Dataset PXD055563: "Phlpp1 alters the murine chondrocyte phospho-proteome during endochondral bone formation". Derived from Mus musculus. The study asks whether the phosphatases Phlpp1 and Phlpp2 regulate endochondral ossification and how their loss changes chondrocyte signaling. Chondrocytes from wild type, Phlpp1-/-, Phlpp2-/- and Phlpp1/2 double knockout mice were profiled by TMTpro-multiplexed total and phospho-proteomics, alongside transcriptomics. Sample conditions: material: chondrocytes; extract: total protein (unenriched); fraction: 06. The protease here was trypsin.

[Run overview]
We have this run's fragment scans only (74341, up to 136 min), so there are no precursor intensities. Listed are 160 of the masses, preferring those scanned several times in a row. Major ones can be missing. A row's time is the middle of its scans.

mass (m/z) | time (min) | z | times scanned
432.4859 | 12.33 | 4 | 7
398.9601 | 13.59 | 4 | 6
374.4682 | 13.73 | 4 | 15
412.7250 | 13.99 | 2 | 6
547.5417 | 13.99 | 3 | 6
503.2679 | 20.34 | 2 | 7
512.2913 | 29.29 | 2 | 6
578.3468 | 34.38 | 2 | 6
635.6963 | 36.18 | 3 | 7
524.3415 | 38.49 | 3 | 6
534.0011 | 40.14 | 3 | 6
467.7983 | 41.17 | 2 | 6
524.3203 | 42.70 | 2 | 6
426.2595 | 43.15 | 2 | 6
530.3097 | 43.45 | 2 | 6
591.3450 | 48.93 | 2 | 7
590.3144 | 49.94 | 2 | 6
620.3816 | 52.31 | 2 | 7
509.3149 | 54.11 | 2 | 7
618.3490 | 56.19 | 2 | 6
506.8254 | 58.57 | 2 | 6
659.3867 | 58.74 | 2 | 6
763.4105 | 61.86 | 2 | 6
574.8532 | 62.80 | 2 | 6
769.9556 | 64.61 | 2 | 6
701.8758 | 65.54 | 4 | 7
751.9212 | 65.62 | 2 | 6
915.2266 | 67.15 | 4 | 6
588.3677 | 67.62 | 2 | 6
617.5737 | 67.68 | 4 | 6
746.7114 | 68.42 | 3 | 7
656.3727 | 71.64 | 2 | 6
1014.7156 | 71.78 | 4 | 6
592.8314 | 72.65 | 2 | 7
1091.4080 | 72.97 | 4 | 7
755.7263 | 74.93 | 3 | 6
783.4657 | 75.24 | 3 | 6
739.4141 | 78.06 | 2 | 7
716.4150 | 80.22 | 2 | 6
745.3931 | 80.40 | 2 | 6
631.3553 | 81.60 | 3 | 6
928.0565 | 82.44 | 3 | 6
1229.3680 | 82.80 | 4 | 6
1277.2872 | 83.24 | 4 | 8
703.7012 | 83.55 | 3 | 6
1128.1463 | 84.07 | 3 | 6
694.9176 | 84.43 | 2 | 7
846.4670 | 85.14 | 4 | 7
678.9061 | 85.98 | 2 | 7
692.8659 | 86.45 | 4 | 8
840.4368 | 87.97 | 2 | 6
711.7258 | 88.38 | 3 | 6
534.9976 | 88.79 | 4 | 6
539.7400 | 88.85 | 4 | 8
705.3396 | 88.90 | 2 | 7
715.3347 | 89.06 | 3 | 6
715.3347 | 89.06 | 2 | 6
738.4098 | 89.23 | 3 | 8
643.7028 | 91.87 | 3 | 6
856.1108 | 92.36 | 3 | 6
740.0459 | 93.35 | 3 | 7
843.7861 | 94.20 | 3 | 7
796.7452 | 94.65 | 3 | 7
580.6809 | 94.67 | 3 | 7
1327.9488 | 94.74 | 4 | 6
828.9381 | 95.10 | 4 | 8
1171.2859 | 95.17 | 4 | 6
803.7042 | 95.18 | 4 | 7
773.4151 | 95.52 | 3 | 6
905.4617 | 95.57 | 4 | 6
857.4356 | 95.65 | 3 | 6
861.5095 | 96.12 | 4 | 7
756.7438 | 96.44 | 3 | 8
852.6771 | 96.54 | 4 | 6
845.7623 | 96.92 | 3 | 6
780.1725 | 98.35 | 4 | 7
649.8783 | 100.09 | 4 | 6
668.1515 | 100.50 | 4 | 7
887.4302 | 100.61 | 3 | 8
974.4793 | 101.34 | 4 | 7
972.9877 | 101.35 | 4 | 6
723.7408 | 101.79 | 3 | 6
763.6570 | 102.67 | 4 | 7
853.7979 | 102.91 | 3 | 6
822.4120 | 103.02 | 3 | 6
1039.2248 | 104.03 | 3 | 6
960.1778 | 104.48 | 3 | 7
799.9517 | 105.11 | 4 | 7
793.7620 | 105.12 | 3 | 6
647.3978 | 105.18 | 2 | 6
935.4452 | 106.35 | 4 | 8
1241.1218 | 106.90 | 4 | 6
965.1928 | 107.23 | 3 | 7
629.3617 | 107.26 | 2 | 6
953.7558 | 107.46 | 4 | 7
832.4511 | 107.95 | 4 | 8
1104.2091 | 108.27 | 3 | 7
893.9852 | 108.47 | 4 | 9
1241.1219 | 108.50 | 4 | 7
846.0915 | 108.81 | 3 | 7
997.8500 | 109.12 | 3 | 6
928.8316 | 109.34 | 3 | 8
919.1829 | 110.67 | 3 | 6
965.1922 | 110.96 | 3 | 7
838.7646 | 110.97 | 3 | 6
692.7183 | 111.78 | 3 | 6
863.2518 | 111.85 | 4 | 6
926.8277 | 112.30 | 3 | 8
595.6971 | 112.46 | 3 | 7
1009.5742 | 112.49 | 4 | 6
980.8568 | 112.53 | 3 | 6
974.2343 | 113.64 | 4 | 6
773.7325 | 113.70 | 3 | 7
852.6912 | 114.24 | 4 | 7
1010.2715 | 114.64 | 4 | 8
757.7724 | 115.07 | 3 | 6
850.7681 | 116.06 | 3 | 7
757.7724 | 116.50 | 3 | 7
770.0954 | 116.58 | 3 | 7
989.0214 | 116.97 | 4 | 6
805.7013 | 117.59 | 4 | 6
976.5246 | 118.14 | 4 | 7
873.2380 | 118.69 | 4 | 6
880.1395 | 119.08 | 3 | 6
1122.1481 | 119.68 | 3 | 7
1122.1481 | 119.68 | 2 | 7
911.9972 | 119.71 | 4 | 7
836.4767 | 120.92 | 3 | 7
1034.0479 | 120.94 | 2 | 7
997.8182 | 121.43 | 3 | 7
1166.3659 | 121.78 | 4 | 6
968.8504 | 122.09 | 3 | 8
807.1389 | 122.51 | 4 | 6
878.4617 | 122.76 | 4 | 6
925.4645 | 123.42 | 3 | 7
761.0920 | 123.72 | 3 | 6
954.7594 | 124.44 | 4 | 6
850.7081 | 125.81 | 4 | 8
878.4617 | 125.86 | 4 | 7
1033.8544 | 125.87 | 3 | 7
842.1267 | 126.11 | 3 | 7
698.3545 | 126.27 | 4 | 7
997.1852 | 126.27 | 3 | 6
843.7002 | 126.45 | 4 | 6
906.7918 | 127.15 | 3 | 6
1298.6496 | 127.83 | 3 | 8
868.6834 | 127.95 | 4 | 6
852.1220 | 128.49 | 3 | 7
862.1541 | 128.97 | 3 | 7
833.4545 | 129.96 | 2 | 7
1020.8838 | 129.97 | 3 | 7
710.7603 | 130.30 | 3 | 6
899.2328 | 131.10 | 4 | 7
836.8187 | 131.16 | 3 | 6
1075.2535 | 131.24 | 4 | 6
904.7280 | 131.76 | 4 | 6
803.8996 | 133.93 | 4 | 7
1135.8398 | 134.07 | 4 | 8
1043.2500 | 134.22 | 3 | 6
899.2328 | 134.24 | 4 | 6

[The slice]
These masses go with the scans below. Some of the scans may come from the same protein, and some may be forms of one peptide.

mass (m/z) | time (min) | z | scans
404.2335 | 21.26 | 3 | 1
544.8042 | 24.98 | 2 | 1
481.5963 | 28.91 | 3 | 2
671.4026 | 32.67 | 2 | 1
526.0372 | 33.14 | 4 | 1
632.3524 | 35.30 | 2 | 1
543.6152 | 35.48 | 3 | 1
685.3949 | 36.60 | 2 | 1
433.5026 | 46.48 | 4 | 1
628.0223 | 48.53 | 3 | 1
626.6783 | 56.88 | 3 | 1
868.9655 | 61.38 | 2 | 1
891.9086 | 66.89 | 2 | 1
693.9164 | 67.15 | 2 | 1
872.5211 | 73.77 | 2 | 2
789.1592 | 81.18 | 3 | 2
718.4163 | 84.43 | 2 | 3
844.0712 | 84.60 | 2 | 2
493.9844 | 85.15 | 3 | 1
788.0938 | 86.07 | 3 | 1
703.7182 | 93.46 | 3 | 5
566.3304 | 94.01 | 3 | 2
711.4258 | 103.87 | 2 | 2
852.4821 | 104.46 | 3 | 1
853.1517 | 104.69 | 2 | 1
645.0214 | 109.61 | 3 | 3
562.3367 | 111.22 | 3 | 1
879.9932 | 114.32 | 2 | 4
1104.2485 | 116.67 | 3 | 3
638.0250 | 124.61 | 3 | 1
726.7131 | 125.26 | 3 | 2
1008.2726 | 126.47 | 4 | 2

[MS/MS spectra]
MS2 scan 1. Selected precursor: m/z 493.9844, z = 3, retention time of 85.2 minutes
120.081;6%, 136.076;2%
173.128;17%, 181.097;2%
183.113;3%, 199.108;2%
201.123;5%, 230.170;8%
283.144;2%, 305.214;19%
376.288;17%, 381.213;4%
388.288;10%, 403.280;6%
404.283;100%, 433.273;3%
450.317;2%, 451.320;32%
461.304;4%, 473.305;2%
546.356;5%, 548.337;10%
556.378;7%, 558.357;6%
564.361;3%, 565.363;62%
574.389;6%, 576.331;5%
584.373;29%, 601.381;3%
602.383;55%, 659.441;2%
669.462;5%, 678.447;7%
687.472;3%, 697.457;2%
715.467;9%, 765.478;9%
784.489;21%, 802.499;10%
Best candidate: [TMTpro]-VPTISINK[TMTpro] (confidence 0.99)
From: Adenylyl cyclase-associated protein 1 (Cap1, P40124) (or a close relative)
Peak labels: internal-IS-CO at 173.128; internal-PT-H2O at 181.097; internal-IS-H2O at 183.113; internal-PT at 199.108; internal-IS at 201.123; whole tag at 305.214; a(1) at 376.288; b(1) at 404.283; y(1) at 451.320; y(2)-NH3 at 548.337; y(2) at 565.363; a(3) at 574.389; b(3)-H2O at 584.373; b(3) at 602.383; y(3) at 678.447; a(4) at 687.472; b(4)-H2O at 697.457; b(4) at 715.467; y(4) at 765.478; b(5)-H2O at 784.489; b(5) at 802.499

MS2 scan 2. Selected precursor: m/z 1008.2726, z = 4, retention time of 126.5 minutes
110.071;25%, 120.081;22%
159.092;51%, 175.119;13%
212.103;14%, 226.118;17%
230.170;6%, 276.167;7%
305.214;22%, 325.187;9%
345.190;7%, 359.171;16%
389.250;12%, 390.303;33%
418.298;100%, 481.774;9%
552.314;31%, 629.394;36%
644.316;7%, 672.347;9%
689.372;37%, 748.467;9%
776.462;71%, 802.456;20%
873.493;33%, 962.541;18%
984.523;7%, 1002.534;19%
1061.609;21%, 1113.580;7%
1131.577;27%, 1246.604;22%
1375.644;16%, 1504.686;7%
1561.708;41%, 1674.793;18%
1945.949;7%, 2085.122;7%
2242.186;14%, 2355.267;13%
Best candidate: [TMTpro]-IPNFWVTTFVNHPQVSALLGEEDEEALHYLTR (confidence 0.99)
From: Protein SET (Set, Q9EQU5)
Peak labels: imm H at 110.071; imm F at 120.081; imm W at 159.092; y(1) at 175.119; internal-PN at 212.103; internal-PQ at 226.118; y(2) at 276.167; whole tag at 305.214; internal-PQV at 325.187; y(5)++ at 345.190; internal-PNF at 359.171; y(3) at 389.250; a(1) at 390.303; b(1) at 418.298; y(4) at 552.314; b(3) at 629.394; internal-PNFWV at 644.316; y(5)-NH3 at 672.347; y(5) at 689.372; a(4) at 748.467; b(4) at 776.462; y(6) at 802.456; y(7) at 873.493; b(5) at 962.541; y(8)-H2O at 984.523; y(8) at 1002.534; b(6) at 1061.609; y(9) at 1131.577; y(10) at 1246.604; y(11) at 1375.644; y(12) at 1504.686; y(13) at 1561.708; y(14) at 1674.793; y(17) at 1945.949; b(15) at 2085.122

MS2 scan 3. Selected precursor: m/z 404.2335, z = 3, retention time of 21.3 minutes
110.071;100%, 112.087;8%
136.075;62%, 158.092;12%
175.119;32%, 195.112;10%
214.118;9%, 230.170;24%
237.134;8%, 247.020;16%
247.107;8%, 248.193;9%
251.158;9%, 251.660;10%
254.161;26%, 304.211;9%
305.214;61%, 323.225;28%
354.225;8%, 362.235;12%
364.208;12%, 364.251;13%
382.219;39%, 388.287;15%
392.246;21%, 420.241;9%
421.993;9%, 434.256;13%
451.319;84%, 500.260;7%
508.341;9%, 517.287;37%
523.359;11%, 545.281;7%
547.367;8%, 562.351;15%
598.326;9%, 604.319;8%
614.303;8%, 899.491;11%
Best candidate: RPQYSQK[TMTpro] (confidence 0.95)
From: Protein furry homolog (Fry, E9Q8I9)
Peak labels: imm R-NH3 at 112.087; imm Y at 136.075; b(2)-NH3 at 237.134; b(2) at 254.161; whole tag at 305.214; a(3) at 354.225; b(3)-H2O at 364.208; b(3) at 382.219; y(1) at 451.319; a(4) at 517.287; b(4) at 545.281; y(2)-NH3 at 562.351; b(5)-H2O at 614.303

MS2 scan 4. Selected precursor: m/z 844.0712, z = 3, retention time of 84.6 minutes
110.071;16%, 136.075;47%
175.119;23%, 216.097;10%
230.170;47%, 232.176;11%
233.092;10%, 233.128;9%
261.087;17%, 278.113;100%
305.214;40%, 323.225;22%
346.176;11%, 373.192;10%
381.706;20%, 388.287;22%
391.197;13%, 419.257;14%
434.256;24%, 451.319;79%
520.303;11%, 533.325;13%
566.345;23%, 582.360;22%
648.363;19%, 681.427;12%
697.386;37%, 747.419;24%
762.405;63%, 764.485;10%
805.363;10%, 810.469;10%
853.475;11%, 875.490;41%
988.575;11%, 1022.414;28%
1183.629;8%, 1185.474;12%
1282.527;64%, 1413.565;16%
Best candidate: [TMTpro]-NTQNLLQMPYGC[Carbamidomethyl]GEQNMAR via the M+1 peak (confidence 0.99)
From: Alpha-2-macroglobulin (A2M, Q7SIH1, Bos taurus), a common contaminant
Peak labels: imm Y at 136.075; y(1) at 175.119; whole tag at 305.214; internal-LQM at 373.192; b(1) at 419.257; b(2) at 520.303; b(3) at 648.363; b(4) at 762.405; y(7) at 805.363; b(5) at 875.490; b(6) at 988.575; y(9) at 1022.414; y(10) at 1185.474; y(11) at 1282.527; y(12) at 1413.565

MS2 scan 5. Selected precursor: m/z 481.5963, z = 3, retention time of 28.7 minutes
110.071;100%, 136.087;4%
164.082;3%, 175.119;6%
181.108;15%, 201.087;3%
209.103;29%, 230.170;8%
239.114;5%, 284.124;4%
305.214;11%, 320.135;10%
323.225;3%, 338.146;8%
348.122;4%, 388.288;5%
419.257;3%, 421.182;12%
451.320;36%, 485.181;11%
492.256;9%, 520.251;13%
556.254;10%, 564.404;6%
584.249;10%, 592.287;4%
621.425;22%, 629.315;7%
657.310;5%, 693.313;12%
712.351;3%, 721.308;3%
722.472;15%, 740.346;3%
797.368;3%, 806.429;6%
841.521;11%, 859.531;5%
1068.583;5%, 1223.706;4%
Best candidate: HAEM[Oxidation]VHTGLK[TMTpro] (confidence 0.99)
From: Adenylyl cyclase-associated protein 1 (Cap1, P40124)
Peak labels: imm H at 110.071; a(2) at 181.108; internal-AE at 201.087; b(2) at 209.103; internal-HT at 239.114; whole tag at 305.214; b(3)-H2O at 320.135; b(3) at 338.146; internal-AEM[Oxidation] at 348.122; b(4)-CH4SO at 421.182; y(1) at 451.320; b(4) at 485.181; b(5)-CH4SO at 520.251; a(5) at 556.254; y(2) at 564.404; b(5) at 584.249; y(3) at 621.425; b(6)-CH4SO at 657.310; a(6) at 693.313; b(6) at 721.308; y(4) at 722.472; y(5)-H2O at 841.521; y(5) at 859.531

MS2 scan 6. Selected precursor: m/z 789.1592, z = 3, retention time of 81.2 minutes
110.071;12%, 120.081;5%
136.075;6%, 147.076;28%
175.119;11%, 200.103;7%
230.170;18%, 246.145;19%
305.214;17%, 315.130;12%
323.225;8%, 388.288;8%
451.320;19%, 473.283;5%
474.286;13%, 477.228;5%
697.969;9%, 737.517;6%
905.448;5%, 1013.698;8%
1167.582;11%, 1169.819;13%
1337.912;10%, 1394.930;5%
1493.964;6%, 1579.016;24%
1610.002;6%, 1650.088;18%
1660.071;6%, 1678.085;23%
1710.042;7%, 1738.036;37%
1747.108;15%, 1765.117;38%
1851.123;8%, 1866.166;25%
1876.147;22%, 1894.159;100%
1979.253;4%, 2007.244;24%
Best candidate: [TMTpro]-K[TMTpro]K[TMTpro]PAGPSVSELIVQ (confidence 0.99)
From: Histone H1.1 (H1-1, P43275)
Peak labels: y(1) at 147.076; y(2) at 246.145; whole tag at 305.214; b(5)++ at 697.969; b(1) at 737.517; b(2) at 1169.819; b(4) at 1337.912; b(5) at 1394.930; b(7) at 1579.016; a(8) at 1650.088; b(8)-H2O at 1660.071; b(8) at 1678.085; b(9)-H2O at 1747.108; b(9) at 1765.117; a(10) at 1866.166; b(10)-H2O at 1876.147; b(10) at 1894.159; a(11) at 1979.253; b(11) at 2007.244

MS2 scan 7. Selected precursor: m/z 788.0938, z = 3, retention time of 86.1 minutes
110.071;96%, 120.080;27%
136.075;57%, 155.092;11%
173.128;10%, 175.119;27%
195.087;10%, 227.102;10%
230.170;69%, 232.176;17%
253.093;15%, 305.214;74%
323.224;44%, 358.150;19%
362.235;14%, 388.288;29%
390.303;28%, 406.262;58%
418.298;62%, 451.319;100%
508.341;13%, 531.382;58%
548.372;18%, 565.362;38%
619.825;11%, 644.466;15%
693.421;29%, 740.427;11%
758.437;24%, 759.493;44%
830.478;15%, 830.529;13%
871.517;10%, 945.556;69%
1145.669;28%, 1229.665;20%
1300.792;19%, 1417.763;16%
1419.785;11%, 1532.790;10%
Best candidate: [TMTpro]-LLLDADVC[Carbamidomethyl]NVDHQNK[TMTpro] (confidence 0.99)
From: KN motif and ankyrin repeat domains 1 (Kank1, E9Q238)
Peak labels: imm H at 110.071; internal-DH at 253.093; whole tag at 305.214; a(1) at 390.303; b(1) at 418.298; y(1) at 451.319; b(2) at 531.382; y(2) at 565.362; b(3) at 644.466; y(3) at 693.421; b(4) at 759.493; y(4) at 830.478; b(5) at 830.529; b(6) at 945.556; b(10) at 1417.763; b(11) at 1532.790

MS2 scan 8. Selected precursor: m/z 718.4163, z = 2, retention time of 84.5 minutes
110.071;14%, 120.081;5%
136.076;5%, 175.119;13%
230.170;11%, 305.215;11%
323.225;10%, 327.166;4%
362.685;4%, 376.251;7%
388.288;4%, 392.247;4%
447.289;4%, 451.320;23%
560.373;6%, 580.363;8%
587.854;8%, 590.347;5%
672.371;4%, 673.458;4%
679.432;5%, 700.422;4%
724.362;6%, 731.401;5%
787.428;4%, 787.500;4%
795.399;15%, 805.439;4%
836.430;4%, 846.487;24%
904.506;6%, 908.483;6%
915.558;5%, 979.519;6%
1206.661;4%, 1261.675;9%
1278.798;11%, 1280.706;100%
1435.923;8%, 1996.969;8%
Best candidate: [TMTpro]-AVDQSVLLMR (confidence 0.99)
From: Alpha-2-macroglobulin (A2M, Q7SIH1, Bos taurus), a common contaminant
Peak labels: y(1) at 175.119; whole tag at 305.215; b(1) at 376.251; b(3) at 590.347; y(6)-H2O at 700.422; b(5)-H2O at 787.428; b(5) at 805.439; y(7) at 846.487; b(6) at 904.506

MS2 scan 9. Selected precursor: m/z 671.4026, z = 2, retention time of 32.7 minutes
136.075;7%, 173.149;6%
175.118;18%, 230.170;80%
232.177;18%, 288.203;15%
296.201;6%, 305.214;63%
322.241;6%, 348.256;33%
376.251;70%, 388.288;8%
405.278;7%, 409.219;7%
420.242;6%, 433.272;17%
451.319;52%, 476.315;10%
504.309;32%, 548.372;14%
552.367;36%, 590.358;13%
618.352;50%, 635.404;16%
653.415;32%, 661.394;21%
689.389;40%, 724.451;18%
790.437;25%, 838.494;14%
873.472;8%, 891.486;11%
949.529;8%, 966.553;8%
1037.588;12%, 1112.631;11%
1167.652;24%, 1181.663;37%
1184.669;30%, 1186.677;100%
Best candidate: [TMTpro]-AQNATTK[TMTpro] (confidence 0.99)
From: Melanoma-associated antigen D1 (Maged1, Q9QYH6)
Peak labels: whole tag at 305.214; a(1) at 348.256; b(1) at 376.251; y(1) at 451.319; a(2) at 476.315; b(2) at 504.309; y(2) at 552.367; a(3) at 590.358; b(3) at 618.352; y(3)-H2O at 635.404; y(3) at 653.415; a(4) at 661.394; b(4) at 689.389; y(4) at 724.451; b(5) at 790.437; y(5) at 838.494; b(6)-H2O at 873.472; b(6) at 891.486; y(6)-NH3 at 949.529; y(6) at 966.553

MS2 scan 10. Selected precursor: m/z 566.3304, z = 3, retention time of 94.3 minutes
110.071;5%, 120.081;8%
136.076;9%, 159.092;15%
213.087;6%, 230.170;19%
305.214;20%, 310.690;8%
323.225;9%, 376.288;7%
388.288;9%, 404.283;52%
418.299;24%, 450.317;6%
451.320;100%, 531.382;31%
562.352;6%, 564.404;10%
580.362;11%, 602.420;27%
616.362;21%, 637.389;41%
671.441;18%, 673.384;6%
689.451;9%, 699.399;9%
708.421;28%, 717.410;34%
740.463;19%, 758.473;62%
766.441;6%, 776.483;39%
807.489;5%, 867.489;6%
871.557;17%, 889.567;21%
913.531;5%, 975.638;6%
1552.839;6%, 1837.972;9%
Best candidate: [TMTpro]-VPDTITEWK[TMTpro] (confidence 0.99)
From: Alpha-2-macroglobulin (A2M, Q7SIH1, Bos taurus) (or a close relative), a common contaminant
Peak labels: imm W at 159.092; internal-PD at 213.087; whole tag at 305.214; y(2)-NH3++ at 310.690; a(1) at 376.288; b(1) at 404.283; y(1) at 451.320; b(3) at 616.362; b(4)-H2O at 699.399; b(4) at 717.410; y(3) at 766.441; y(4) at 867.489; b(6)-H2O at 913.531
Probable second peptide in the scan: [TMTpro]-LIASSLVAGEK[TMTpro], 3+, precursor 566.02. Ions: b(2) at 531.382; y(2) at 580.362; b(3) at 602.420; b(4) at 689.451; y(4) at 708.421; b(5) at 776.483; y(5) at 807.489; b(6) at 889.567

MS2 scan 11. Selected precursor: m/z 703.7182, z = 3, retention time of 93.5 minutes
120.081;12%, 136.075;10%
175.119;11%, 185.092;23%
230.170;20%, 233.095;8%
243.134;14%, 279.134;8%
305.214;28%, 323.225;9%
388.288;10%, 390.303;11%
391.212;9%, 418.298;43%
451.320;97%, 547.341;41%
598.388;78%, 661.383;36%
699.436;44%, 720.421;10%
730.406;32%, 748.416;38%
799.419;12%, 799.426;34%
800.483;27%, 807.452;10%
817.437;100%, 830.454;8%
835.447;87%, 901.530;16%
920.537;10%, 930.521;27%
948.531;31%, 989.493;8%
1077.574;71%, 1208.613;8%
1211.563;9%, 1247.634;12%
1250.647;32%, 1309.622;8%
Best candidate: [TMTpro]-LENSSLEMTTTFK[TMTpro] (confidence 0.99)
From: Thymocyte nuclear protein 1 (Thyn1, Q91YJ3)
Peak labels: imm F at 120.081; internal-MT at 233.095; internal-LE at 243.134; whole tag at 305.214; a(1) at 390.303; b(1) at 418.298; y(1) at 451.320; b(2) at 547.341; y(2) at 598.388; b(3) at 661.383; y(3) at 699.436; a(4) at 720.421; b(4)-H2O at 730.406; b(4) at 748.416; y(4) at 800.483; a(5) at 807.452; b(5)-H2O at 817.437; b(5) at 835.447; y(5) at 901.530; a(6) at 920.537; b(6)-H2O at 930.521; b(6) at 948.531; b(7) at 1077.574; b(8) at 1208.613

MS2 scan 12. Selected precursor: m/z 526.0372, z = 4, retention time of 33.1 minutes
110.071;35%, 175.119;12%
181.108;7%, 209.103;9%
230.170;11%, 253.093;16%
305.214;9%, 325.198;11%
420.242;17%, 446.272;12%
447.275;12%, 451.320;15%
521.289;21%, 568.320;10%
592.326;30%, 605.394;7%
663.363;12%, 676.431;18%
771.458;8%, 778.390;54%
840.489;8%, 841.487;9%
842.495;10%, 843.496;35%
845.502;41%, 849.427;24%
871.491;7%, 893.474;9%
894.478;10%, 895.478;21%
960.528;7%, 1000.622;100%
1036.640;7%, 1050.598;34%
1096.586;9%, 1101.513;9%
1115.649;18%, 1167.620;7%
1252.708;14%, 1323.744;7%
Best candidate: [TMTpro]-DTAADAHDPARPGAK[TMTpro] (confidence 0.99)
From: Alpha-2-macroglobulin (A2M, Q7SIH1, Bos taurus), a common contaminant
Peak labels: imm H at 110.071; internal-AH-CO at 181.108; internal-AH at 209.103; internal-HD at 253.093; whole tag at 305.214; internal-PAR at 325.198; b(1) at 420.242; y(1) at 451.320; b(2) at 521.289; b(3) at 592.326; b(4) at 663.363; y(4) at 676.431; b(5) at 778.390; b(6) at 849.427; y(7) at 1000.622; b(8) at 1101.513; y(8) at 1115.649; y(9) at 1252.708; y(10) at 1323.744

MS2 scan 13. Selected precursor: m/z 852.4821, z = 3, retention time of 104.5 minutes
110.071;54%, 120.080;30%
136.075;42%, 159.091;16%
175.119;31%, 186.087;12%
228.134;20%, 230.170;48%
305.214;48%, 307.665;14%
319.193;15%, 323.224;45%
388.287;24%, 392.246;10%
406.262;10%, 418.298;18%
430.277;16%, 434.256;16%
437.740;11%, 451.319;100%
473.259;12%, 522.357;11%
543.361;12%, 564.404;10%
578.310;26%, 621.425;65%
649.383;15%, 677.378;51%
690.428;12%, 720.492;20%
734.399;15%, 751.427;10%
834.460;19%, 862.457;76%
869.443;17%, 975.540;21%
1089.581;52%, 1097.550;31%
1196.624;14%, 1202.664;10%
Best candidate: [TMTpro]-ESGVGQINIQDNYLVGLK[TMTpro] (confidence 0.99)
From: KN motif and ankyrin repeat domains 1 (Kank1, E9Q238)
Peak labels: imm Y at 136.075; internal-GQ at 186.087; internal-IN at 228.134; whole tag at 305.214; a(1) at 406.262; b(1) at 434.256; y(1) at 451.319; y(2) at 564.404; b(3) at 578.310; y(3) at 621.425; a(4) at 649.383; b(4) at 677.378; y(4) at 720.492; b(5) at 734.399; a(6) at 834.460; b(6) at 862.457; b(7) at 975.540; b(8) at 1089.581; b(9) at 1202.664

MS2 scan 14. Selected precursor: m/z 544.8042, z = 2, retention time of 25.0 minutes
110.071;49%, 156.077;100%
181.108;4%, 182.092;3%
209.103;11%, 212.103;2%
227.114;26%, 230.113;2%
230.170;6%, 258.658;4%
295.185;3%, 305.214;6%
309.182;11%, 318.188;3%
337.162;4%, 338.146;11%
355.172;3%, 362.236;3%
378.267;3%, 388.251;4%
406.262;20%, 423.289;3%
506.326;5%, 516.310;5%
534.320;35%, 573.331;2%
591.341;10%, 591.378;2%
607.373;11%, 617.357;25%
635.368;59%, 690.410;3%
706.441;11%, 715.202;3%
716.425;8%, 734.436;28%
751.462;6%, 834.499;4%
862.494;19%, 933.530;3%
Best candidate: [TMTpro]-TQTVQAH (confidence 0.99)
From: Alpha-2-macroglobulin (A2M, Q7SIH1, Bos taurus), a common contaminant
Peak labels: imm H at 110.071; y(1) at 156.077; y(2)-H2O at 209.103; internal-QT-H2O at 212.103; y(2) at 227.114; internal-QT at 230.113; whole tag at 305.214; y(3)-H2O at 337.162; y(3)-NH3 at 338.146; y(3) at 355.172; a(1) at 378.267; b(1) at 406.262; a(2) at 506.326; b(2)-H2O at 516.310; b(2) at 534.320; a(3) at 607.373; b(3)-H2O at 617.357; b(3) at 635.368; a(4) at 706.441; b(4)-H2O at 716.425; b(4) at 734.436; a(5) at 834.499; b(5) at 862.494; b(6) at 933.530

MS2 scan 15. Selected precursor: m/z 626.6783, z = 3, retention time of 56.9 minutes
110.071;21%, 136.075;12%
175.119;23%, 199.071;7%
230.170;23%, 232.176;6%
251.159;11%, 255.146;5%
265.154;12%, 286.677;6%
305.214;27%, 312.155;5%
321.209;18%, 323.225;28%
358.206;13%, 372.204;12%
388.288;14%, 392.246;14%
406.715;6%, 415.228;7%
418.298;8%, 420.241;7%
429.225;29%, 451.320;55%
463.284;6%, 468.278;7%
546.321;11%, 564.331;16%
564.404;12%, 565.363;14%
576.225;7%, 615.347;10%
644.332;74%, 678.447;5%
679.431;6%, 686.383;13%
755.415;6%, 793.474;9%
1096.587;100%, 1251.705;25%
Best candidate: [TMTpro]-SHDVNVEDLNK[TMTpro] (confidence 0.99)
From: Uveal autoantigen with coiled-coil domains and ankyrin repeats (Uaca, Q8CGB3)
Peak labels: imm H at 110.071; b(2)++ at 265.154; whole tag at 305.214; b(4)++ at 372.204; b(1) at 392.246; b(5)++ at 429.225; y(1) at 451.320; y(2) at 565.363; b(3) at 644.332; y(3) at 678.447; y(4) at 793.474

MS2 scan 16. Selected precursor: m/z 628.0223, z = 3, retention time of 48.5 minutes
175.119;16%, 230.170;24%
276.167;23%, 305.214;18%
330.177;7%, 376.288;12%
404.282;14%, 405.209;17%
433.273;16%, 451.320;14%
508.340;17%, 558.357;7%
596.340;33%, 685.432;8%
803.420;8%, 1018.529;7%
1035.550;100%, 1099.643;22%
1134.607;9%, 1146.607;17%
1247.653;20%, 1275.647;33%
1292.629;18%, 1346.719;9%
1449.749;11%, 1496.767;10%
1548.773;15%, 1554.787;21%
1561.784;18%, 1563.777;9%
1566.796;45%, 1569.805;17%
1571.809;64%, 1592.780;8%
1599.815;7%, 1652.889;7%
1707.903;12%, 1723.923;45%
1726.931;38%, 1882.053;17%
Best candidate: [TMTpro]-QLREEGEEVGK[TMTpro] (confidence 0.90)
From: Coiled-coil domain-containing protein 12 (Ccdc12, Q8R344)
Peak labels: whole tag at 305.214; b(1) at 433.273; y(1) at 451.320; y(2) at 508.340; b(3)-NH3 at 685.432; b(7) at 1146.607; a(8) at 1247.653; b(8) at 1275.647; prec at 1882.053

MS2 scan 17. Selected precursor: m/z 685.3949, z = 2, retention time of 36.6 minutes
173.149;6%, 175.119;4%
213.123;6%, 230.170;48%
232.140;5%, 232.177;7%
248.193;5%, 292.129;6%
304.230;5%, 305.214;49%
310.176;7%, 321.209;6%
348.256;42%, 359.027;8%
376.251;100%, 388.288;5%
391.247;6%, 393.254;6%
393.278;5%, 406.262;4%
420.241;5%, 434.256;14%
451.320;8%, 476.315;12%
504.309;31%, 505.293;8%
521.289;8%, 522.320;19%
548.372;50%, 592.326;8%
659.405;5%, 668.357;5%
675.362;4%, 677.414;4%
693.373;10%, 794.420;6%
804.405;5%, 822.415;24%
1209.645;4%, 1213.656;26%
Best candidate: [TMTpro]-ESATEPK[TMTpro] (confidence 0.99)
From: Replication factor C subunit 1 (Rfc1, P35601)
Peak labels: whole tag at 305.214; a(1) at 406.262; b(1) at 434.256; y(1) at 451.320; b(2) at 521.289; y(2) at 548.372; b(3) at 592.326; y(3)-H2O at 659.405; b(4)-H2O at 675.362; y(3) at 677.414; b(4) at 693.373; a(5) at 794.420; b(5)-H2O at 804.405; b(5) at 822.415

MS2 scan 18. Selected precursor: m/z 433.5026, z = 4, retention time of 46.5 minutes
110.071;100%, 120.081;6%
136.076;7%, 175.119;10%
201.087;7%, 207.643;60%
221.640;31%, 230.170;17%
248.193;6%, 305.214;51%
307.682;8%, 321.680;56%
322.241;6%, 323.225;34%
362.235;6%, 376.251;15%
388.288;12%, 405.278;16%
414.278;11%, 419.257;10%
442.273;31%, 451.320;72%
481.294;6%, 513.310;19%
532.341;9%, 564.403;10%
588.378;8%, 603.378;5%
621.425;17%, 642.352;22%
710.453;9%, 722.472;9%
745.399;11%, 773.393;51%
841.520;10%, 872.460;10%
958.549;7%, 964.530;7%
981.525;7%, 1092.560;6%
Relative to scan 5, the neutral mass is about 288.21 Da heavier. Shared peaks include scan 5's y(1), y(2), y(3) and y(4). Shifted by that mass: that scan's b(4) to 773.393, b(5) to 872.460.
Best candidate: [TMTpro]-HAEMVHTGLK[TMTpro] (confidence 0.99)
From: Adenylyl cyclase-associated protein 1 (Cap1, P40124)
Peak labels: imm H at 110.071; internal-AE at 201.087; b(1)++ at 221.640; whole tag at 305.214; b(3)++ at 321.680; a(1) at 414.278; b(1) at 442.273; y(1) at 451.320; b(2) at 513.310; y(2) at 564.403; y(3) at 621.425; b(3) at 642.352; y(4) at 722.472; a(4) at 745.399; b(4) at 773.393; y(5)-H2O at 841.520; b(5) at 872.460; b(7)-H2O at 1092.560

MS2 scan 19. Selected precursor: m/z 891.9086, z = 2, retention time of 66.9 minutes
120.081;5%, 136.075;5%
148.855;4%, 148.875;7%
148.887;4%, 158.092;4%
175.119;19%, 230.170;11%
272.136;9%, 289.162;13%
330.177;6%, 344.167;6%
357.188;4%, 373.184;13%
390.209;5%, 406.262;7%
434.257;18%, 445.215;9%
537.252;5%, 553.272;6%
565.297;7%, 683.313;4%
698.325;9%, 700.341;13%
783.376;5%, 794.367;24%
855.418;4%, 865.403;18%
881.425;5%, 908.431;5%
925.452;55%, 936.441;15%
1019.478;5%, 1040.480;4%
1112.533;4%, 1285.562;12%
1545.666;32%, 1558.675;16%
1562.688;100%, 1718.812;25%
Best candidate: [TMTpro]-EMNDAAM[Oxidation]FYTNR (confidence 0.99)
From: Adenylyl cyclase-associated protein 1 (Cap1, P40124)
Peak labels: imm F at 120.081; imm Y at 136.075; y(1)-NH3 at 158.092; y(1) at 175.119; y(2)-NH3 at 272.136; y(2) at 289.162; y(3)-NH3 at 373.184; y(3) at 390.209; a(1) at 406.262; b(1) at 434.257; y(4) at 553.272; b(2) at 565.297; y(5)-NH3 at 683.313; y(5) at 700.341; y(6)-CH4SO at 783.376; b(4) at 794.367; b(5) at 865.403; y(8)-CH4SO at 925.452; b(6) at 936.441; b(7)-CH4SO at 1019.478; y(9)-CH4SO at 1040.480; y(11)-CH4SO at 1285.562

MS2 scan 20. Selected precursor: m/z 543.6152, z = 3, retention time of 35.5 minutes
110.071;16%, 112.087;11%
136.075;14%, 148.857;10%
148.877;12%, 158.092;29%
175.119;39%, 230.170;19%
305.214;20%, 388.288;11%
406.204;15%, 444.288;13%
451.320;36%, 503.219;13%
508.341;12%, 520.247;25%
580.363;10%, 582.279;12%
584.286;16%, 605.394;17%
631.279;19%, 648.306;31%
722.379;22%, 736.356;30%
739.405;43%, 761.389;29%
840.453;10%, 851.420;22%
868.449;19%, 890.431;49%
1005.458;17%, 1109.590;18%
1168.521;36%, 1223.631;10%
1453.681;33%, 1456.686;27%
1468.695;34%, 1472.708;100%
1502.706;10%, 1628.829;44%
Best candidate: [TMTpro]-RYDELQNSSGR (confidence 0.99)
From: Protein furry homolog (Fry, E9Q8I9)
Peak labels: imm R-NH3 at 112.087; imm Y at 136.075; y(1)-NH3 at 158.092; y(1) at 175.119; whole tag at 305.214; y(4) at 406.204; y(5)-NH3 at 503.219; y(5) at 520.247; y(6)-NH3 at 631.279; y(6) at 648.306; b(3)-NH3 at 722.379; b(3) at 739.405; y(7) at 761.389; a(4) at 840.453; b(4)-NH3 at 851.420; b(4) at 868.449; y(8) at 890.431; y(9) at 1005.458; b(6) at 1109.590; y(10) at 1168.521; b(7) at 1223.631; prec at 1628.829

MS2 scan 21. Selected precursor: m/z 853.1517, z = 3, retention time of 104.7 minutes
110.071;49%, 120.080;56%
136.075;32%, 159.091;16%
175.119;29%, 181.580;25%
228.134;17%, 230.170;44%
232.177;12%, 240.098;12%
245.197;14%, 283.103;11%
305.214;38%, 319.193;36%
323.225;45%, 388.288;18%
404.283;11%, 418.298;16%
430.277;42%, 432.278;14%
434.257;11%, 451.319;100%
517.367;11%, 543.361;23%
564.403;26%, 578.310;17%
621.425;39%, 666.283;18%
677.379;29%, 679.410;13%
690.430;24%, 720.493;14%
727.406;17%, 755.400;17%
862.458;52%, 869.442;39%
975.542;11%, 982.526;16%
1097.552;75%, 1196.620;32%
Best candidate: [TMTpro]-ESGVGQINIQDNYLVGLK[TMTpro] via the M+2 peak (confidence 0.99)
From: KN motif and ankyrin repeat domains 1 (Kank1, E9Q238)
Peak labels: imm Y at 136.075; whole tag at 305.214; b(1) at 434.257; y(1) at 451.319; y(2) at 564.403; b(3) at 578.310; y(3) at 621.425; b(4) at 677.379; y(4) at 720.493; b(6) at 862.458; b(7) at 975.542

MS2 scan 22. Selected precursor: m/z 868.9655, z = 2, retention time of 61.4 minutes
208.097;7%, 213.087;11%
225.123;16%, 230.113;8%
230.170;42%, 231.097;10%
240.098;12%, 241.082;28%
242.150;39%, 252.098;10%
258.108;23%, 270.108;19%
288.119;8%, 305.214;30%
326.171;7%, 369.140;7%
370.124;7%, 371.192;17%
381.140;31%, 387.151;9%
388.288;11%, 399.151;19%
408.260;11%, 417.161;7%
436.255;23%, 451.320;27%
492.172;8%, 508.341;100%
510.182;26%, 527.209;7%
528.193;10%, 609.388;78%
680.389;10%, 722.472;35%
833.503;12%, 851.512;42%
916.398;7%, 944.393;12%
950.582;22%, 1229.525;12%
Best candidate: IQEEGTEVELTGK[TMTpro] (confidence 0.99)
From: Alpha-2-macroglobulin (A2M, Q7SIH1, Bos taurus), a common contaminant
Peak labels: internal-TE-H2O at 213.087; b(2)-NH3 at 225.123; internal-QE-CO at 230.113; internal-TE at 231.097; internal-QE-H2O at 240.098; b(2) at 242.150; internal-QE at 258.108; internal-EGT-H2O at 270.108; internal-EGT at 288.119; whole tag at 305.214; internal-QEE-H2O at 369.140; b(3) at 371.192; internal-QEE at 387.151; internal-EEGT at 417.161; y(1) at 451.320; y(2) at 508.341; y(3) at 609.388; y(4) at 722.472; y(5)-H2O at 833.503; y(5) at 851.512; y(6) at 950.582

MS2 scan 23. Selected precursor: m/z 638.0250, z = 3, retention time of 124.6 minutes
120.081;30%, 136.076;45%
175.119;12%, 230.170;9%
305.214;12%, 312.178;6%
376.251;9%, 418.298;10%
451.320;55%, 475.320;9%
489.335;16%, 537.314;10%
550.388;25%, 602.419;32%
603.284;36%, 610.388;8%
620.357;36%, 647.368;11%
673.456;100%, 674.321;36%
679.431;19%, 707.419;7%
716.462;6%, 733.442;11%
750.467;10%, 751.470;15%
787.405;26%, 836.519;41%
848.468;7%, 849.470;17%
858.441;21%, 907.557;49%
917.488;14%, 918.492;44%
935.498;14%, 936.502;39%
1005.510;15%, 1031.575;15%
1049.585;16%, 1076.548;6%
Best candidate: [TMTpro]-ALLAYAFALAGNQER (confidence 0.99)
From: Alpha-2-macroglobulin (A2M, Q7SIH1, Bos taurus), a common contaminant
Peak labels: imm F at 120.081; imm Y at 136.076; y(1) at 175.119; whole tag at 305.214; b(1) at 376.251; b(2) at 489.335; b(3) at 602.419; y(5) at 603.284; b(4) at 673.456; y(6) at 674.321; y(7) at 787.405; b(5) at 836.519; y(8) at 858.441; b(6) at 907.557; y(9) at 1005.510; y(10) at 1076.548
Probable second peptide in the scan: [TMTpro]-SLDLDSIIAEVK[TMTpro], 3+, precursor 637.71. Ions: y(1) at 451.320; y(2) at 550.388; b(3) at 620.357; y(3) at 679.431; b(4) at 733.442; y(4) at 750.467; b(5) at 848.468; b(6) at 935.498

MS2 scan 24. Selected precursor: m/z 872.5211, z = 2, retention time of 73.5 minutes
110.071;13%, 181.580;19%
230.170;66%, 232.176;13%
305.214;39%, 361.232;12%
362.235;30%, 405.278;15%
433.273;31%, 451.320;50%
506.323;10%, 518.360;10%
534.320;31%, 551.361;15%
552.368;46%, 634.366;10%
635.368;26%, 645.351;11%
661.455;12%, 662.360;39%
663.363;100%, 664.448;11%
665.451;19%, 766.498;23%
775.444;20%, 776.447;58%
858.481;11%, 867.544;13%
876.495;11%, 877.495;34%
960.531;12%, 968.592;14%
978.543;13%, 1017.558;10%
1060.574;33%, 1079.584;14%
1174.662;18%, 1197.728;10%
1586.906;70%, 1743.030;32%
Best candidate: [TMTpro]-GATEITTTITK[TMTpro] (confidence 0.99)
From: Alpha-2-macroglobulin (A2M, Q7SIH1, Bos taurus), a common contaminant
Peak labels: whole tag at 305.214; b(1) at 362.235; a(2) at 405.278; b(2) at 433.273; y(1) at 451.320; a(3) at 506.323; b(3) at 534.320; y(2) at 552.368; a(4) at 635.368; b(4)-H2O at 645.351; b(4) at 663.363; y(3) at 665.451; y(4) at 766.498; b(5) at 776.447; y(5) at 867.544; b(6) at 877.495; b(7)-H2O at 960.531; y(6) at 968.592; b(7) at 978.543; b(8) at 1079.584; b(9)-H2O at 1174.662

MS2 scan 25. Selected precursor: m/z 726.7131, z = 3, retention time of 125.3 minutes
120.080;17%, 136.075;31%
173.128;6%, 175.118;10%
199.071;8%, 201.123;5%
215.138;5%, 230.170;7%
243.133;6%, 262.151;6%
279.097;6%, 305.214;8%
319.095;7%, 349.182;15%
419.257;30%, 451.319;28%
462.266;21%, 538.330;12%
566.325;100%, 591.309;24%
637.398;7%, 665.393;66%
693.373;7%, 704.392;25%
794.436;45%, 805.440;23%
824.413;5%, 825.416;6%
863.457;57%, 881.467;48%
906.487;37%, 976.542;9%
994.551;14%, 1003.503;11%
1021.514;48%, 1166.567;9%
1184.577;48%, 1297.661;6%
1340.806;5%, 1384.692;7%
Best candidate: [TMTpro]-NFVESLYDTTLELSSR (confidence 0.99)
From: Protein furry homolog (Fry, E9Q8I9)
Peak labels: imm F at 120.080; imm Y at 136.075; internal-SL-CO at 173.128; y(1) at 175.118; internal-SL at 201.123; internal-TL at 215.138; internal-LE at 243.133; y(2) at 262.151; internal-YD at 279.097; whole tag at 305.214; y(3) at 349.182; b(1) at 419.257; y(4) at 462.266; a(2) at 538.330; b(2) at 566.325; y(5) at 591.309; a(3) at 637.398; b(3) at 665.393; y(6) at 704.392; b(4) at 794.436; y(7) at 805.440; b(5)-H2O at 863.457; b(5) at 881.467; y(8) at 906.487; b(6)-H2O at 976.542; b(6) at 994.551; y(9)-H2O at 1003.503; y(9) at 1021.514; y(10)-H2O at 1166.567; y(10) at 1184.577; y(11) at 1297.661; y(12) at 1384.692

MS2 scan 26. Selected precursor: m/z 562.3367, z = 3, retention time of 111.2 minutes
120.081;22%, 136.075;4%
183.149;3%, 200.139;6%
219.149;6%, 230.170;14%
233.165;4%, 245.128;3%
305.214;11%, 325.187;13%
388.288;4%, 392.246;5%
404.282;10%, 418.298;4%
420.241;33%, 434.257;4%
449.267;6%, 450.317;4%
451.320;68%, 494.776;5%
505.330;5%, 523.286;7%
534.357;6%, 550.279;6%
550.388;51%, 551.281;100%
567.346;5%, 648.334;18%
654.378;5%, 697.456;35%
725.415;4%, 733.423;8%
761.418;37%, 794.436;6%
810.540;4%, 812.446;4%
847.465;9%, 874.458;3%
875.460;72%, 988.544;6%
Best candidate: [TMTpro]-DMPLNIFVK[TMTpro] (confidence 0.99)
From: Protein furry homolog (Fry, E9Q8I9)
Peak labels: imm F at 120.081; whole tag at 305.214; internal-PLN at 325.187; a(1) at 392.246; b(1) at 420.241; y(1) at 451.320; a(2) at 523.286; y(2) at 550.388; b(2) at 551.281; b(3) at 648.334; y(3) at 697.456; a(4) at 733.423; b(4) at 761.418; y(4) at 810.540; a(5) at 847.465; b(5) at 875.460; b(6) at 988.544

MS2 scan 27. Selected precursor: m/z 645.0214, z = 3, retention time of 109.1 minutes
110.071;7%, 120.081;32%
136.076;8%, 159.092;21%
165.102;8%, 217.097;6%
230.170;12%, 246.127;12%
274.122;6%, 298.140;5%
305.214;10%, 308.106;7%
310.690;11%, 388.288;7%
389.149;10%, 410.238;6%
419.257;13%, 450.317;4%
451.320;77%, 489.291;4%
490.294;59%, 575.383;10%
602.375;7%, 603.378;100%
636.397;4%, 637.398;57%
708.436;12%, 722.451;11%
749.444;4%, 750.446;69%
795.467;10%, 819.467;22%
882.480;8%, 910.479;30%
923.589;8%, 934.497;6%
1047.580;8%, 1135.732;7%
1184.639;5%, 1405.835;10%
Best candidate: [TMTpro]-NALFC[Carbamidomethyl]LDSAWK[TMTpro] (confidence 0.99)
From: Alpha-2-macroglobulin (A2M, Q7SIH1, Bos taurus), a common contaminant
Peak labels: imm F at 120.081; imm W at 159.092; internal-C[Carbamidomethyl]L-CO at 246.127; internal-C[Carbamidomethyl]L at 274.122; whole tag at 305.214; internal-FC[Carbamidomethyl] at 308.106; y(2)-NH3++ at 310.690; internal-C[Carbamidomethyl]LD at 389.149; b(1) at 419.257; y(1) at 451.320; b(2) at 490.294; a(3) at 575.383; b(3) at 603.378; y(2) at 637.398; y(3) at 708.436; a(4) at 722.451; b(4) at 750.446; y(4) at 795.467; a(5) at 882.480; b(5) at 910.479

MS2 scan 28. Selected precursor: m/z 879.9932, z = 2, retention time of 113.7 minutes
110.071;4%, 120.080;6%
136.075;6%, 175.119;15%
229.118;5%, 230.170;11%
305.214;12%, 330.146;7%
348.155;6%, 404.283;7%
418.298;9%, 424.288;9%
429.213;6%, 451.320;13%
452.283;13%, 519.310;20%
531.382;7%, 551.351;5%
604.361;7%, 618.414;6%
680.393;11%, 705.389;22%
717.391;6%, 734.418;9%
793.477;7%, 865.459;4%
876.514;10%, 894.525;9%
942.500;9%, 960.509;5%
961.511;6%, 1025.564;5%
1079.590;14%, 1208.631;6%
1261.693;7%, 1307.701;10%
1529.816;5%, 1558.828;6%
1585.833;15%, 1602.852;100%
Best candidate: [TMTpro]-FVELTMPYSVIR (confidence 0.99)
From: Alpha-2-macroglobulin (A2M, Q7SIH1, Bos taurus), a common contaminant
Peak labels: imm F at 120.080; imm Y at 136.075; y(1) at 175.119; whole tag at 305.214; internal-TMP at 330.146; internal-PYS at 348.155; a(1) at 424.288; b(1) at 452.283; b(2) at 551.351; b(3) at 680.393; y(6)-NH3 at 717.391; y(6) at 734.418; b(4) at 793.477; y(7) at 865.459; b(5)-H2O at 876.514; b(5) at 894.525; b(6) at 1025.564; y(9) at 1079.590; y(10) at 1208.631; y(11) at 1307.701

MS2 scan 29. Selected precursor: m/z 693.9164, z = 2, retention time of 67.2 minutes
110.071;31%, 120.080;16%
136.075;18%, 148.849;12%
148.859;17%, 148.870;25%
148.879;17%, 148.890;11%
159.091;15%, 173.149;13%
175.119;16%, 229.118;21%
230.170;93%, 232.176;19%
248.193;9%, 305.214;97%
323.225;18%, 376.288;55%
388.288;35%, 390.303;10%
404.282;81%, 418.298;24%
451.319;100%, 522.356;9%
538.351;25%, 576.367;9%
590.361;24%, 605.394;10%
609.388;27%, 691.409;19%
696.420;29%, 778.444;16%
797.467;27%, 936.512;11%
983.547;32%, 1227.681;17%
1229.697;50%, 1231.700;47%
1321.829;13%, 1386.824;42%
Best candidate: [TMTpro]-VWTSASK[TMTpro] (confidence 0.99)
From: Protein furry homolog (Fry, E9Q8I9)
Peak labels: imm W at 159.091; whole tag at 305.214; a(1) at 376.288; b(1) at 404.282; y(1) at 451.319; y(2) at 538.351; b(2) at 590.361; y(3) at 609.388; b(3) at 691.409; y(4) at 696.420; b(4) at 778.444; y(5) at 797.467; b(6) at 936.512; y(6) at 983.547; prec at 1386.824

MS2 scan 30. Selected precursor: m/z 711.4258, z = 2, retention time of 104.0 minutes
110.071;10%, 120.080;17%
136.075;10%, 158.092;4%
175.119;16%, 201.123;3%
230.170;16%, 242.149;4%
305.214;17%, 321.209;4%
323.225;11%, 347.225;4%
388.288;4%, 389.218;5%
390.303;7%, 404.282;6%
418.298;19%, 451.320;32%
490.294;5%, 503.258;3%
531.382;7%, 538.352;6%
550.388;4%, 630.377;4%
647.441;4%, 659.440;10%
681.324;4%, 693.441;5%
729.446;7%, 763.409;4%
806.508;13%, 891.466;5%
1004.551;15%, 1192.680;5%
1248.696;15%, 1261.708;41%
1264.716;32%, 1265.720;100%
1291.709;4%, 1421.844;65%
Best candidate: [TMTpro]-IIQFIAQER (confidence 0.99)
From: Protein furry homolog (Fry, E9Q8I9)
Peak labels: imm F at 120.080; y(1)-NH3 at 158.092; y(1) at 175.119; whole tag at 305.214; internal-IQF at 389.218; a(1) at 390.303; b(1) at 418.298; y(4) at 503.258; b(2) at 531.382; b(3) at 659.440; y(6) at 763.409; b(4) at 806.508; y(7) at 891.466; y(8) at 1004.551; prec at 1421.844

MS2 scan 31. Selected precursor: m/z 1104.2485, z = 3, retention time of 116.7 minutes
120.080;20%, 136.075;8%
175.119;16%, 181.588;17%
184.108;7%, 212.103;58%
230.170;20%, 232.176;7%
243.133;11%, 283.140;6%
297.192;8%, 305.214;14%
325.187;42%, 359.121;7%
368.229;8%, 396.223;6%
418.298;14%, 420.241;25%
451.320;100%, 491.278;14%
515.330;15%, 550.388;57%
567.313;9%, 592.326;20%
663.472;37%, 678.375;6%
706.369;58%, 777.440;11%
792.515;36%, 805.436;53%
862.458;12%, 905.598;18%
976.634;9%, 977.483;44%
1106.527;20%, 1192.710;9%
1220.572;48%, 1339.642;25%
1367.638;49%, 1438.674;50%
Best candidate: [TMTpro]-DATNVGDEGGFAPNILENSEALELVK[TMTpro] (confidence 0.99)
From: Gamma-enolase (Eno2, P17183)
Peak labels: imm F at 120.080; internal-PN-CO at 184.108; internal-PN at 212.103; internal-LE at 243.133; internal-APN at 283.140; whole tag at 305.214; internal-PNI at 325.187; internal-GDEG at 359.121; internal-APNI at 396.223; b(1) at 420.241; y(1) at 451.320; b(2) at 491.278; y(2) at 550.388; internal-PNILE at 567.313; b(3) at 592.326; y(3) at 663.472; a(4) at 678.375; b(4) at 706.369; a(5) at 777.440; y(4) at 792.515; b(5) at 805.436; b(6) at 862.458; y(5) at 905.598; y(6) at 976.634; b(7) at 977.483; b(8) at 1106.527; y(8) at 1192.710; b(10) at 1220.572; a(11) at 1339.642; b(11) at 1367.638; b(12) at 1438.674

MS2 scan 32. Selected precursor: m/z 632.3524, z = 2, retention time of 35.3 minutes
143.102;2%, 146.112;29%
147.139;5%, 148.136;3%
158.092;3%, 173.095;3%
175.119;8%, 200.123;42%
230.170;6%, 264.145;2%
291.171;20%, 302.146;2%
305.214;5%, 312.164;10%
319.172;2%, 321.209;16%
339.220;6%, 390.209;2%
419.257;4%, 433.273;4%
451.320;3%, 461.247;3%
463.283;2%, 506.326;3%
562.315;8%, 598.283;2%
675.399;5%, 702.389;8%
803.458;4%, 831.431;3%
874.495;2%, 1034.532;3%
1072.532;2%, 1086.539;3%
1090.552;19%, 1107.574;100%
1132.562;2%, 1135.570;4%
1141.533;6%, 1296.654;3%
Best candidate: [TMTpro]-QELQAAGSR (confidence 0.99)
From: KN motif and ankyrin repeat domains 1 (Kank1, E9Q238)
Peak labels: y(1)-NH3 at 158.092; y(1) at 175.119; y(3)-NH3 at 302.146; whole tag at 305.214; y(3) at 319.172; y(4) at 390.209; b(1) at 433.273; y(5) at 461.247; b(2) at 562.315; b(3) at 675.399; y(7) at 702.389; b(4) at 803.458; y(8) at 831.431; b(5) at 874.495

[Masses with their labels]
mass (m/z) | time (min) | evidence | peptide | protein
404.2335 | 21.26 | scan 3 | RPQYSQK[TMTpro] | Fry
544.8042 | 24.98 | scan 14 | [TMTpro]-TQTVQAH | A2M of Bos taurus, a contaminant
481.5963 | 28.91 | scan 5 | HAEM[Oxidation]VHTGLK[TMTpro] | Cap1
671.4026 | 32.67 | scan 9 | [TMTpro]-AQNATTK[TMTpro] | Maged1
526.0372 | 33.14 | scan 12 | [TMTpro]-DTAADAHDPARPGAK[TMTpro] | A2M of Bos taurus, a contaminant
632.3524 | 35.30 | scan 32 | [TMTpro]-QELQAAGSR | Kank1
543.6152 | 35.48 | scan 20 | [TMTpro]-RYDELQNSSGR | Fry
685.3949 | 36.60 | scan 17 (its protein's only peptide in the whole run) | [TMTpro]-ESATEPK[TMTpro] | Rfc1 (rests on one peptide)
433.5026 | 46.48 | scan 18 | [TMTpro]-HAEMVHTGLK[TMTpro] | Cap1
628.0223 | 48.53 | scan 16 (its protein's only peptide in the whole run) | [TMTpro]-QLREEGEEVGK[TMTpro] | Ccdc12 (rests on one peptide)
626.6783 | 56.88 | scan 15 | [TMTpro]-SHDVNVEDLNK[TMTpro] | Uaca
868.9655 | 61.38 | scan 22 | IQEEGTEVELTGK[TMTpro] | A2M of Bos taurus, a contaminant
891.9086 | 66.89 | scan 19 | [TMTpro]-EMNDAAM[Oxidation]FYTNR | Cap1
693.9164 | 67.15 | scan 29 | [TMTpro]-VWTSASK[TMTpro] | Fry
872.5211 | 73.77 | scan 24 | [TMTpro]-GATEITTTITK[TMTpro] | A2M of Bos taurus, a contaminant
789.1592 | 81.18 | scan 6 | [TMTpro]-K[TMTpro]K[TMTpro]PAGPSVSELIVQ | H1-1
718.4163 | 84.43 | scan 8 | [TMTpro]-AVDQSVLLMR | A2M of Bos taurus, a contaminant
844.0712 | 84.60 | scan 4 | [TMTpro]-NTQNLLQMPYGC[Carbamidomethyl]GEQNMAR via the M+1 peak | A2M of Bos taurus, a contaminant
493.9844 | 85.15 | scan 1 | [TMTpro]-VPTISINK[TMTpro] | Cap1 (or a close relative)
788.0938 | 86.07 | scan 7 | [TMTpro]-LLLDADVC[Carbamidomethyl]NVDHQNK[TMTpro] | Kank1
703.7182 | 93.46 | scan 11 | [TMTpro]-LENSSLEMTTTFK[TMTpro] | Thyn1
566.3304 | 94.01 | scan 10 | [TMTpro]-VPDTITEWK[TMTpro] | A2M of Bos taurus (or a close relative), a contaminant
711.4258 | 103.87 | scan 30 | [TMTpro]-IIQFIAQER | Fry
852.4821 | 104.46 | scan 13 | [TMTpro]-ESGVGQINIQDNYLVGLK[TMTpro] | Kank1
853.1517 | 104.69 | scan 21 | [TMTpro]-ESGVGQINIQDNYLVGLK[TMTpro] via the M+2 peak | Kank1
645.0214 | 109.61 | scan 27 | [TMTpro]-NALFC[Carbamidomethyl]LDSAWK[TMTpro] | A2M of Bos taurus, a contaminant
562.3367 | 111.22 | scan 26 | [TMTpro]-DMPLNIFVK[TMTpro] | Fry
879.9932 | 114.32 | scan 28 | [TMTpro]-FVELTMPYSVIR | A2M of Bos taurus, a contaminant
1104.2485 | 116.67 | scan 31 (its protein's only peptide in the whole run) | [TMTpro]-DATNVGDEGGFAPNILENSEALELVK[TMTpro] | Eno2 (rests on one peptide)
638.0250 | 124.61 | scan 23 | [TMTpro]-ALLAYAFALAGNQER | A2M of Bos taurus, a contaminant
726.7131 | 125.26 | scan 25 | [TMTpro]-NFVESLYDTTLELSSR | Fry
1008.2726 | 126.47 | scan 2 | [TMTpro]-IPNFWVTTFVNHPQVSALLGEEDEEALHYLTR | Set

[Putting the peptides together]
- Scans 1, 5, 18 and 19: 3 peptides of Adenylyl cyclase-associated protein 1 (Cap1, P40124). These scans cover residues 71-80, 155-166 and 404-411 of its 474 residues. 1 of the peptides could also come from a close relative.
- Scans 3, 20, 25, 26, 29 and 30: 6 peptides of Protein furry homolog (Fry, E9Q8I9). These scans cover residues 339-354, 449-466, 2323-2329, 2351-2361 and 2393-2399 of its 3020 residues.
- Scans 4, 8, 10, 12, 14, 22, 23, 24, 27 and 28: 10 peptides of Alpha-2-macroglobulin (A2M, Q7SIH1, Bos taurus), a common contaminant. These scans cover residues 326-349, 473-479, 599-608, 760-768, 795-806, 949-963, 998-1016, 1160-1170 and 1185-1199 of its 1510 residues. 1 of the peptides could also come from a close relative.
- Scans 7, 13, 21 and 32: 3 peptides of KN motif and ankyrin repeat domains 1 (Kank1, E9Q238). These scans cover residues 495-503, 763-780 and 1188-1202 of its 1360 residues.